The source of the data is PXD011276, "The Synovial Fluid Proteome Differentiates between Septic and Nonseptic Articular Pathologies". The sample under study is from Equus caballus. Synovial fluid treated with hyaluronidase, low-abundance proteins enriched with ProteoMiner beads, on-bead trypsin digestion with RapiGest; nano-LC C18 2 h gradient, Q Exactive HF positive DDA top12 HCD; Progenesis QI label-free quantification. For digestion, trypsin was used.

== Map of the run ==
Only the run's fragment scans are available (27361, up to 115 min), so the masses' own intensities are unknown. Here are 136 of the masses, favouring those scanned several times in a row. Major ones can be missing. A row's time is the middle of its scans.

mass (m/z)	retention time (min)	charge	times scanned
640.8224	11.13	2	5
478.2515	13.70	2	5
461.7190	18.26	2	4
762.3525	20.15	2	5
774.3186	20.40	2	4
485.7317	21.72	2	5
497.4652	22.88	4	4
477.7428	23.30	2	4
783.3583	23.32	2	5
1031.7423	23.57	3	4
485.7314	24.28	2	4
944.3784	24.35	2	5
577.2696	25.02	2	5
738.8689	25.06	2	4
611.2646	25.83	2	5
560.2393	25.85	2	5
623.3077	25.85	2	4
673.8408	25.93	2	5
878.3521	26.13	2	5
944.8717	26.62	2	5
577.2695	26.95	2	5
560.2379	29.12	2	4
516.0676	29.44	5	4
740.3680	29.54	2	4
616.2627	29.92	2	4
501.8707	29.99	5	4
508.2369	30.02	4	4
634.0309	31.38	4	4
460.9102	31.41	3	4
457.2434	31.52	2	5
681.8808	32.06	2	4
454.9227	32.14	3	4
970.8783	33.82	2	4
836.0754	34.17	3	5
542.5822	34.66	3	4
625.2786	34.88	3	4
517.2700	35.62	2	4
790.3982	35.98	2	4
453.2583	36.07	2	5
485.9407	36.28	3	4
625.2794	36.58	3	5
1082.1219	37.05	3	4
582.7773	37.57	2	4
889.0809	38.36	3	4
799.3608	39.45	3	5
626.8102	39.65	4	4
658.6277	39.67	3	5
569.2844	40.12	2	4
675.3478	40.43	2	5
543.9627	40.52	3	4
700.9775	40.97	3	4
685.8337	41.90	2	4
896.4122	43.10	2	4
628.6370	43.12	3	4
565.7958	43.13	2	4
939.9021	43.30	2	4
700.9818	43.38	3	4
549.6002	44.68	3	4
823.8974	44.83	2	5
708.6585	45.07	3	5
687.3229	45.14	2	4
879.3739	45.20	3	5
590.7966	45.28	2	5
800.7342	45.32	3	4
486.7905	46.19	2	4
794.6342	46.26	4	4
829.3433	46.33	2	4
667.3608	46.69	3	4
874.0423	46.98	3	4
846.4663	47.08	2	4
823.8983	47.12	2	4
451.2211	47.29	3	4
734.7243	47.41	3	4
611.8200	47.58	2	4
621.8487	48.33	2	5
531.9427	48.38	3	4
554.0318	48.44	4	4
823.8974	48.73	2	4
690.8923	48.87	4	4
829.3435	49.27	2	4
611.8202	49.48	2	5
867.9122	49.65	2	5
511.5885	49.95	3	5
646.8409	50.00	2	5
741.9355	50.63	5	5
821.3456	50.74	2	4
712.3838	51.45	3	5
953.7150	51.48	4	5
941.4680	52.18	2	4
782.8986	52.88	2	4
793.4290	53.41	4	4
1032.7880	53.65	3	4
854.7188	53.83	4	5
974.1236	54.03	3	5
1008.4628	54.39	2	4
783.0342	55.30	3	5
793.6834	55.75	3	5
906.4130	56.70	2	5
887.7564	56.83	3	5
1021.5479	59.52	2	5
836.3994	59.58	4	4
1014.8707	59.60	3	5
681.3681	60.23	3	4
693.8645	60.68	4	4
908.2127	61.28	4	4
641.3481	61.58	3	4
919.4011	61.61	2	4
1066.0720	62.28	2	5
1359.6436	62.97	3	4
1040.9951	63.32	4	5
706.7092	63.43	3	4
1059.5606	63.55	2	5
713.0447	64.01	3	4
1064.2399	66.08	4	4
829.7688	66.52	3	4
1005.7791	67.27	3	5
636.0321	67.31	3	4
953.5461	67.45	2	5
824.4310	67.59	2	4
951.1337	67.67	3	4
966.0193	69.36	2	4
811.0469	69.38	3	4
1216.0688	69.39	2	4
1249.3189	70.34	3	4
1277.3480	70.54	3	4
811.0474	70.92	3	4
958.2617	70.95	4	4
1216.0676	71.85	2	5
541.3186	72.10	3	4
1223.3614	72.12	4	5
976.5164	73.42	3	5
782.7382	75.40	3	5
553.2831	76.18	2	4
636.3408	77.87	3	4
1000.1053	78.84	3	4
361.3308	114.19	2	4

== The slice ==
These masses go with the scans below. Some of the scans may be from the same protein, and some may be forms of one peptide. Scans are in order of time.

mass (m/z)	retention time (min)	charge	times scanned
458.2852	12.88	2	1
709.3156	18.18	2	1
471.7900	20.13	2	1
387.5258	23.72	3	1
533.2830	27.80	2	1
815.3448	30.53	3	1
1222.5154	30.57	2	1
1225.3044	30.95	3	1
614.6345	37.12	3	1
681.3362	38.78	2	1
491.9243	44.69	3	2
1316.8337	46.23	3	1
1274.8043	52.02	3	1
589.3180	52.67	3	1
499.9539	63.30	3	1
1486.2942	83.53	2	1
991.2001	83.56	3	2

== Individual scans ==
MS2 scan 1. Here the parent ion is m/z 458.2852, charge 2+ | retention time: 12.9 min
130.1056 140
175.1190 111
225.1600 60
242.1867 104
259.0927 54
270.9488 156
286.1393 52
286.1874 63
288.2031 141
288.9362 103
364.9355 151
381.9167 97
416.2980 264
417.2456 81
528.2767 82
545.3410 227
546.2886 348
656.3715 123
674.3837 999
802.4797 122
Marked peaks:
- 416.30: y3
- 545.34: y4
- 674.38: y5
- 802.48: y6
- 242.19: b2
- 286.19: y2-NH3
- 656.37: y5-H2O
- 225.16: b2-NH3
- 259.09: internal EE
- 528.28: internal EEIR
Candidate: LKEEIRK
Assignment confidence: fair, 75%
Runners-up: other - speculative, 25%

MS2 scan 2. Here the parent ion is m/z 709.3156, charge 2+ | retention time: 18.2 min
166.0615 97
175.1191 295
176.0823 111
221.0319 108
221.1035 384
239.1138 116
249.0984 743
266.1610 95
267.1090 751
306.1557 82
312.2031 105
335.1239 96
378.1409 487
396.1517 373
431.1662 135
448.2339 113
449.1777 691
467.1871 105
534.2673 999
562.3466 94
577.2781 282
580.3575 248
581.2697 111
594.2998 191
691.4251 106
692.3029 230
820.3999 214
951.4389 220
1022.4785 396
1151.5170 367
Marked peaks:
- 175.12: y1
- 448.23: y3
- 577.28: y4
- 692.30: y5
- 820.40: y6
- 951.44: y7
- 1022.48: y8
- 1151.52: y9
- 267.11: b2
- 396.15: b3
- 467.19: b4
- 249.10: b2-H2O
- 378.14: b3-H2O
- 449.18: b4-H2O
- 239.11: a2
Candidate: EHEAMKDELC[+57.0215]R
Assignment confidence: firm, 99%

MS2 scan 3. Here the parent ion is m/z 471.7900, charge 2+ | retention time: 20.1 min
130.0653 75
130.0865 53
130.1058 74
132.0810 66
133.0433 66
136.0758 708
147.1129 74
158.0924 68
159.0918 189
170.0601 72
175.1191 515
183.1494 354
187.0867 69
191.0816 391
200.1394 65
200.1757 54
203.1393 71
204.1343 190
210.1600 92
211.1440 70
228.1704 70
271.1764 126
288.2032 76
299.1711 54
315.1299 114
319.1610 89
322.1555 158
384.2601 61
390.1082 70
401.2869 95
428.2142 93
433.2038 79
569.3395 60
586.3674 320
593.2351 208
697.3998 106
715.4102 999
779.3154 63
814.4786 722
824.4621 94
Marked peaks:
- 175.12: y1
- 288.20: y2
- 401.29: y3
- 586.37: y5
- 715.41: y6
- 814.48: y7
- 228.17: b2
- 158.09: y1-NH3
- 271.18: y2-NH3
- 384.26: y3-NH3
- 569.34: y5-NH3
- 697.40: y6-H2O
- 210.16: b2-H2O
- 211.14: b2-NH3
- 200.18: a2
- 299.17: internal NAL
- 315.13: internal ENA
- 428.21: internal ENAL
Candidate: KVENALIR
Assignment confidence: firm, 99%

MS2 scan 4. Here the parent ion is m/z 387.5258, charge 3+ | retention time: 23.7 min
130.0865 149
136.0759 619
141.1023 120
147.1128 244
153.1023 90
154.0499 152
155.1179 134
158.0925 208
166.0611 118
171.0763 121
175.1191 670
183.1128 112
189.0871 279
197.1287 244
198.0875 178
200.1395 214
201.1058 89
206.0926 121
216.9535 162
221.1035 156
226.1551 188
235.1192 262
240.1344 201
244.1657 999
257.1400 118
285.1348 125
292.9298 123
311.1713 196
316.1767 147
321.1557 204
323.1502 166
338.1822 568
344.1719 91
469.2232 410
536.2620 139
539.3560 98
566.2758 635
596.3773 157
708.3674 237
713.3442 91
Marked peaks:
- 175.12: y1
- 311.17: y5++
- 708.37: y6
- 536.26: y9++
- 158.09: y1-NH3
- 189.09: a2
Candidate: SEPHSEGLFR isolated at M+2
Assignment confidence: tentative, 60%
Runners-up: other - tentative, 40%

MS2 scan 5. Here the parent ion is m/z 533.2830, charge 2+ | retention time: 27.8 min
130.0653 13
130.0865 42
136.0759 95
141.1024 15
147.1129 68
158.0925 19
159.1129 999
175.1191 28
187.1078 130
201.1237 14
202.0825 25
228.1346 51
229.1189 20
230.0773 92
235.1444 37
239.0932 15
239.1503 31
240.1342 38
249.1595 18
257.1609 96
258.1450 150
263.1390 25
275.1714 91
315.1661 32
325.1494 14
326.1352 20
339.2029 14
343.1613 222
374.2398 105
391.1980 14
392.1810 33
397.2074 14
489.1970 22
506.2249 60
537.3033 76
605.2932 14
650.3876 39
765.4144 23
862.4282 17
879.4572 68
Marked peaks:
- 147.11: y1
- 275.17: y2
- 374.24: y3
- 537.30: y4
- 650.39: y5
- 765.41: y6
- 879.46: y7
- 187.11: b2
- 130.09: y1-NH3
- 257.16: y2-H2O
- 258.15: y2-NH3
- 862.43: y7-NH3
- 159.11: a2
- 201.12: internal DL-CO
- 202.08: internal ND-CO
- 228.13: internal VQ
- 229.12: internal DL
- 230.08: internal ND
- 235.14: internal YV-CO
- 263.14: internal YV
- 343.16: internal NDL
- 391.20: internal YVQ
- 392.18: internal DLY
- 506.22: internal NDLY
- 136.08: immonium Y
Candidate: SVNDLYVQK
Assignment confidence: firm, 99%

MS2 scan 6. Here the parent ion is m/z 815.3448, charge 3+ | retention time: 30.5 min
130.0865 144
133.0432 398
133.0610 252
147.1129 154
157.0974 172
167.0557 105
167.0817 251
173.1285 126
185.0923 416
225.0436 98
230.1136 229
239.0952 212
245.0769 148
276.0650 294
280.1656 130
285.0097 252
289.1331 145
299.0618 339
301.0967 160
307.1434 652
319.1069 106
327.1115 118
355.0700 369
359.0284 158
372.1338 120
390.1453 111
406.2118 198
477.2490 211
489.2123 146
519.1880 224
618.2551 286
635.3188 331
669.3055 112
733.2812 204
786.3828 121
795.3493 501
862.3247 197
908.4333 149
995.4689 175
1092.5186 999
Marked peaks:
- 147.11: y1
- 307.14: y2
- 406.21: y3
- 477.25: y4
- 635.32: y6
- 795.35: y7
- 908.43: y8
- 995.47: y9
- 1092.52: y10
- 276.07: b2
- 519.19: b4
- 618.26: b5
- 733.28: b6
- 862.32: b7
- 130.09: y1-NH3
- 289.13: y2-H2O
- 157.10: internal PS-CO
- 167.08: internal PS-H2O
- 185.09: internal PS
- 230.11: internal TQ
- 245.08: internal DE
- 301.10: internal C[+57.0215]GT-H2O
- 319.11: internal C[+57.0215]GT
- 390.15: internal C[+57.0215]GTA
- 133.04: immonium C(cam)
Candidate: DC[+57.0215]KDVDEC[+57.0215]TTQPSIC[+57.0215]GTAVC[+57.0215]K
Assignment confidence: firm, 99%

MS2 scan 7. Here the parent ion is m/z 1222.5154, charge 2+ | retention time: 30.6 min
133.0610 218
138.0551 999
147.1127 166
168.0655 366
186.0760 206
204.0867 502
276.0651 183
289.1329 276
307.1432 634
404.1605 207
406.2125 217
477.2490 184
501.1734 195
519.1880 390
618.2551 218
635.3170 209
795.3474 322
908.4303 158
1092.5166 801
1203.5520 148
Same neutral mass as scan 6, at another charge and at about the same time. Shared peaks include that scan's y1, y2, y3, y4, y6, y7, y8 and y10.
Marked peaks:
- 147.11: y1
- 307.14: y2
- 406.21: y3
- 477.25: y4
- 635.32: y6
- 795.35: y7
- 908.43: y8
- 1092.52: y10
- 276.07: b2
- 404.16: b3
- 519.19: b4
- 618.26: b5
- 289.13: y2-H2O
- 1203.55: y11-NH3
- 501.17: b4-H2O
Candidate: DC[+57.0215]KDVDEC[+57.0215]TTQPSIC[+57.0215]GTAVC[+57.0215]K
Assignment confidence: firm, 99%

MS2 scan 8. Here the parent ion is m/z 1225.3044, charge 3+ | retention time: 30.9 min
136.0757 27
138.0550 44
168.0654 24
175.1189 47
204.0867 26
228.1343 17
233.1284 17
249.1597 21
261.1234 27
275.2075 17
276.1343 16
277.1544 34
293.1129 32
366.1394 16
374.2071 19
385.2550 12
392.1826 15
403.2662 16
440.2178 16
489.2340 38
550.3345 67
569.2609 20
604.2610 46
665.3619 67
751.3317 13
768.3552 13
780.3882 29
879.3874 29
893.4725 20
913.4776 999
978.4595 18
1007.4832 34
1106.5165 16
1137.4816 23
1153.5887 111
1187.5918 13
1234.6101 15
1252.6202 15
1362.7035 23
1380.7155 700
Marked peaks:
- 175.12: y1
Candidate: LPDGERGWVLGLAQGAGTSSPQAVPVTLLGPRAC[+57.0215]SR
Assignment confidence: speculative, 30%
Runners-up: other - fair, 70%

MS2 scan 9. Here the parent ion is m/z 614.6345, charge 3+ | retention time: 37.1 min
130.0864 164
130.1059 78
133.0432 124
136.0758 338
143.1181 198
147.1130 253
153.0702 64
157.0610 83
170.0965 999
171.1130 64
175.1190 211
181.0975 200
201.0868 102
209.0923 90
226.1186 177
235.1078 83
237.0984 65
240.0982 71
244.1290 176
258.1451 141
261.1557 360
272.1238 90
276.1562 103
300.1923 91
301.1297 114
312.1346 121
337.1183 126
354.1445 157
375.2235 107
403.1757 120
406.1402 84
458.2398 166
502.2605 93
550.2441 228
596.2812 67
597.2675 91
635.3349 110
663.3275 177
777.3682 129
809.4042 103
Marked peaks:
- 147.11: y1
- 276.16: y2
- 375.22: y3
- 809.40: y7
- 403.18: b3
- 550.24: b4
- 663.33: b5
- 777.37: b6
- 130.09: y1-NH3
- 258.15: y2-H2O
- 635.33: a5
- 272.12: internal AEA
- 136.08: immonium Y
Candidate: MRDFINQQAEAYVEK
Assignment confidence: firm, 99%

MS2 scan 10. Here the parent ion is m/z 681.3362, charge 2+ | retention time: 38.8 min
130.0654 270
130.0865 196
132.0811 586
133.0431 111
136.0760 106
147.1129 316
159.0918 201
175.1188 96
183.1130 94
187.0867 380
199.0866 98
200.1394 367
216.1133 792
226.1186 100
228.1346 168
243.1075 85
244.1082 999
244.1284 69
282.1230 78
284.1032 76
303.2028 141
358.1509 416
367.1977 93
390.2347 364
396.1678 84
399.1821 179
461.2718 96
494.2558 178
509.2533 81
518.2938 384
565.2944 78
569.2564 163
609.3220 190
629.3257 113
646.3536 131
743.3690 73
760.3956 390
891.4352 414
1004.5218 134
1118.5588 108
Marked peaks:
- 147.11: y1
- 303.20: y3
- 390.23: y4
- 461.27: y5
- 518.29: y6
- 646.35: y7
- 760.40: y8
- 891.44: y9
- 1004.52: y10
- 1118.56: y11
- 244.11: b2
- 358.15: b3
- 130.09: y1-NH3
- 629.33: y7-NH3
- 743.37: y8-NH3
- 216.11: a2
- 200.14: internal NL-CO
- 226.12: internal SGV-H2O
- 228.13: internal NL
- 243.11: internal NQ
- 244.13: internal SGV
- 159.09: immonium W
Candidate: GWNLMNQGASGVK
Assignment confidence: firm, 99%

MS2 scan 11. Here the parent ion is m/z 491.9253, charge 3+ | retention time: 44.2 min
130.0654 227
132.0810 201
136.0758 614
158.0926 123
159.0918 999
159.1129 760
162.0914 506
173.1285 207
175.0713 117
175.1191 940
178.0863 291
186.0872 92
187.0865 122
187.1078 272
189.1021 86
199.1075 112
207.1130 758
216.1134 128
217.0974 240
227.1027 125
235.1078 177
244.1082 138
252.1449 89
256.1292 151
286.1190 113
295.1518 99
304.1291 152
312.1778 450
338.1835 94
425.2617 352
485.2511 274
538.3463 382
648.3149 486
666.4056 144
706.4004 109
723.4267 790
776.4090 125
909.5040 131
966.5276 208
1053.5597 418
Marked peaks:
- 175.12: y1
- 312.18: y2
- 425.26: y3
- 538.35: y4
- 666.41: y5
- 723.43: y6
- 909.50: y7
- 966.53: y8
- 1053.56: y9
- 235.11: b2
- 158.09: y1-NH3
- 295.15: y2-NH3
- 706.40: y6-NH3
- 217.10: b2-H2O
- 304.13: b3-H2O
- 207.11: a2
- 159.11: internal SV-CO
- 175.07: internal SS
- 186.09: internal GQ
- 187.11: internal SV
- 216.11: internal GW-CO
- 244.11: internal GW
- 485.25: internal WGQL
- 159.09: immonium W
Candidate: FSSVSGWGQLLHR
Assignment confidence: firm, 99%

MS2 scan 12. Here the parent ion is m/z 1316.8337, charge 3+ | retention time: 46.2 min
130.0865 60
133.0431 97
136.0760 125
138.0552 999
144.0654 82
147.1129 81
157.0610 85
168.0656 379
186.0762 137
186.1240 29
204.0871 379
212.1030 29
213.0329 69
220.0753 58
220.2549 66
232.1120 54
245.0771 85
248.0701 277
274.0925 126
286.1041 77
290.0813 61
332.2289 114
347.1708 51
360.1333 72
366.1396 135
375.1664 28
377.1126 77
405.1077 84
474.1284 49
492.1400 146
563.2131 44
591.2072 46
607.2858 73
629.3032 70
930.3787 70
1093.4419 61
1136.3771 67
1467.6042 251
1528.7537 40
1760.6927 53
Marked peaks:
- 147.11: y1
- 332.23: y3
- 607.29: y5
- 930.38: y7
- 1093.44: y8
- 1467.60: y12
- 248.07: b2
- 377.11: b3
- 492.14: b4
- 591.21: b5
- 130.09: y1-NH3
- 474.13: b4-H2O
- 220.08: a2
- 563.21: a5
- 212.10: internal PGG
- 360.13: internal C[+57.0215]AQ
- 375.17: internal NYP
- 405.11: internal C[+57.0215]ED
- 133.04: immonium C(cam)
- 136.08: immonium Y
Candidate: SC[+57.0215]EDVDEC[+57.0215]SENM[+15.9949]C[+57.0215]AQLC[+57.0215]VNYPGGYYC[+57.0215]YC[+57.0215]DGKK isolated at M+1
Assignment confidence: fair, 75%
Runners-up: SC[+57.0215]EDVDEC[+57.0215]SENMC[+57.0215]AQLC[+57.0215]VNYP[+15.9949]GGYYC[+57.0215]YC[+57.0215]DGKK isolated at M+1 - speculative, 10%; other - speculative, 15%

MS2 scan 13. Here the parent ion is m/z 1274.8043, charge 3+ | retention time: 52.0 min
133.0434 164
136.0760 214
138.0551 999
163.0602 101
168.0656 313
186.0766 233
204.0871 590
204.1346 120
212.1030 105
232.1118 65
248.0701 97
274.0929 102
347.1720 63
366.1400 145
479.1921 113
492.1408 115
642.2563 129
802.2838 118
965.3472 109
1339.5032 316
Marked peaks:
- 204.13: y2
- 479.19: y4
- 642.26: y5
- 802.28: y6
- 965.35: y7
- 1339.50: y11
- 248.07: b2
- 492.14: b4
- 212.10: internal PGG
- 133.04: immonium C(cam)
- 136.08: immonium Y
Candidate: SC[+57.0215]EDVDEC[+57.0215]SENM[+15.9949]C[+57.0215]AQLC[+57.0215]VNYPGGYYC[+57.0215]YC[+57.0215]DGK isolated at M+3
Assignment confidence: fair, 80%
Runners-up: other - speculative, 20%

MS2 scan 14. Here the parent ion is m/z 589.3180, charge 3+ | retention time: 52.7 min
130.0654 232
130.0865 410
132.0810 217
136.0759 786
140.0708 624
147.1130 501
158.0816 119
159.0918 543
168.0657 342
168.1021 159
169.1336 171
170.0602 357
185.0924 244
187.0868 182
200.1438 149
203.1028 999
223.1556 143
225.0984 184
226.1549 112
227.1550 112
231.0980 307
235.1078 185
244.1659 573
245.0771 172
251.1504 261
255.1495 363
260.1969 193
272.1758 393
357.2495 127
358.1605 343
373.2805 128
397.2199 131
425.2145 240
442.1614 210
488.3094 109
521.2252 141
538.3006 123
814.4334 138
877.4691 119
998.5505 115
Marked peaks:
- 147.11: y1
- 260.20: y2
- 373.28: y3
- 488.31: y4
- 814.43: y6
- 998.55: y8
- 231.10: b2
- 130.09: y1-NH3
- 203.10: a2
- 425.21: internal SSIH
- 442.16: internal YYD
- 136.08: immonium Y
Candidate: TESSIHLALYYDLIK
Assignment confidence: firm, 99%

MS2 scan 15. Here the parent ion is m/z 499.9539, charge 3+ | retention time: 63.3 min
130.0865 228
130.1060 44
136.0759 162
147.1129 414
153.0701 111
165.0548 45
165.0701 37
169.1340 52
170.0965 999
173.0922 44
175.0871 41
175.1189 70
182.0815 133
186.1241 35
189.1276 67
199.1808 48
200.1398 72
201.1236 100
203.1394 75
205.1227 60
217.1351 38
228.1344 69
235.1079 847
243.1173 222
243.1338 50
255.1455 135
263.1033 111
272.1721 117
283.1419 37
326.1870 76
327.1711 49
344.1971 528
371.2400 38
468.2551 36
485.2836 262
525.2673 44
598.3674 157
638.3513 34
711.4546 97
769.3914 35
Marked peaks:
- 175.12: y1
- 272.17: y2
- 371.24: y3
- 186.12: y3++
- 485.28: y4
- 598.37: y5
- 711.45: y6
- 255.15: y2-NH3
- 468.26: y4-NH3
- 283.14: b4-H2O
- 525.27: b6-H2O
- 638.35: b7-H2O
- 769.39: b8-H2O
Candidate: GATALELMLINVPR
Assignment confidence: good, 90%

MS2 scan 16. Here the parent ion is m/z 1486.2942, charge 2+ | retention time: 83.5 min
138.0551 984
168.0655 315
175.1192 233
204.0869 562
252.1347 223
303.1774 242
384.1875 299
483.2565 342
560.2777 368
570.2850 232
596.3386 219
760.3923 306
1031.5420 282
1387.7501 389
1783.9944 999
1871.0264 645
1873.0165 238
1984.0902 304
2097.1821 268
Marked peaks:
- 175.12: y1
- 303.18: y2
- 560.28: y5
- 760.39: y7
- 1031.54: y10
- 1387.75: y14
- 1783.99: y18
- 1871.03: y19
- 1984.09: y20
- 2097.18: y21
- 384.19: internal PTAN
- 483.26: internal PTANV
- 596.34: internal PTANVL
Candidate: SSMSPTANVLLSPLSVATALSALSLGAEQR
Assignment confidence: good, 90%

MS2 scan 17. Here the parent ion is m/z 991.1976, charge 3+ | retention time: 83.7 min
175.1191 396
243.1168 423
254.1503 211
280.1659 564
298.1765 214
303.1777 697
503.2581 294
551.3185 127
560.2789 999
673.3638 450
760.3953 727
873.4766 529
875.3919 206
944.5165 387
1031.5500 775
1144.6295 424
The same neutral mass as scan 16, in a different charge state and at about the same time. Shared peaks include scan 16's y1, y2, y5, y7 and y10.
Marked peaks:
- 175.12: y1
- 303.18: y2
- 503.26: y4
- 560.28: y5
- 673.36: y6
- 760.40: y7
- 873.48: y8
- 944.52: y9
- 1031.55: y10
- 1144.63: y11
- 875.39: b9
- 280.17: internal LSP-H2O
- 298.18: internal LSP
Candidate: SSMSPTANVLLSPLSVATALSALSLGAEQR
Assignment confidence: good, 90%

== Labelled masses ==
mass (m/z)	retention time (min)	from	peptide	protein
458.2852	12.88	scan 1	LKEEIRK (uncertain)	-
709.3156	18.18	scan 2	EHEAMKDELC[+57.0215]R	MFAP5
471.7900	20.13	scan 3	KVENALIR	PROS1
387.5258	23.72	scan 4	SEPHSEGLFR isolated at M+2 (uncertain)	Coagulation factor VII (F7ABW7), if the peptide is right
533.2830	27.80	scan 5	SVNDLYVQK	SERPIND1
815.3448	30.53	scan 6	DC[+57.0215]KDVDEC[+57.0215]TTQPSIC[+57.0215]GTAVC[+57.0215]K	PROS1
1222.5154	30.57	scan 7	DC[+57.0215]KDVDEC[+57.0215]TTQPSIC[+57.0215]GTAVC[+57.0215]K	PROS1
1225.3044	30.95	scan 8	LPDGERGWVLGLAQGAGTSSPQAVPVTLLGPRAC[+57.0215]SR (only a guess)	-
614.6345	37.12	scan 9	MRDFINQQAEAYVEK	SCG3
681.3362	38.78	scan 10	GWNLMNQGASGVK	PROS1
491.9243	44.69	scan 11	FSSVSGWGQLLHR	Coagulation factor VII (F7ABW7)
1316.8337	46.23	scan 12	SC[+57.0215]EDVDEC[+57.0215]SENM[+15.9949]C[+57.0215]AQLC[+57.0215]VNYPGGYYC[+57.0215]YC[+57.0215]DGKK isolated at M+1 (site uncertain)	PROS1
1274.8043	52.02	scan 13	SC[+57.0215]EDVDEC[+57.0215]SENM[+15.9949]C[+57.0215]AQLC[+57.0215]VNYPGGYYC[+57.0215]YC[+57.0215]DGK isolated at M+3 (uncertain)	PROS1, if the peptide is right
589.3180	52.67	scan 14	TESSIHLALYYDLIK	SERPINF1
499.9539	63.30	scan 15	GATALELMLINVPR	Coagulation factor VII (F7ABW7)
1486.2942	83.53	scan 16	SSMSPTANVLLSPLSVATALSALSLGAEQR	SERPINF1
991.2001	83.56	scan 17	SSMSPTANVLLSPLSVATALSALSLGAEQR	SERPINF1

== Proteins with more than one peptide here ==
- Scans 3, 6, 7, 10 and 12: 4 peptides of Vitamin K-dependent protein S (PROS1, A0A3Q2HAN3). These scans cover residues 435-455, 477-508, 670-677 and 689-701 of its 912 residues. Scan 13 may belong here too.
- Scans 11 and 15: 2 peptides of Coagulation factor VII (F7, F7ABW7). These scans cover residues 318-344 of its 446 residues. Scan 4 may belong here too.
- Scans 14, 16 and 17: 2 peptides of Serpin family F member 1 (SERPINF1, A0A9L0TIY3). These scans cover residues 79-123 of its 426 residues.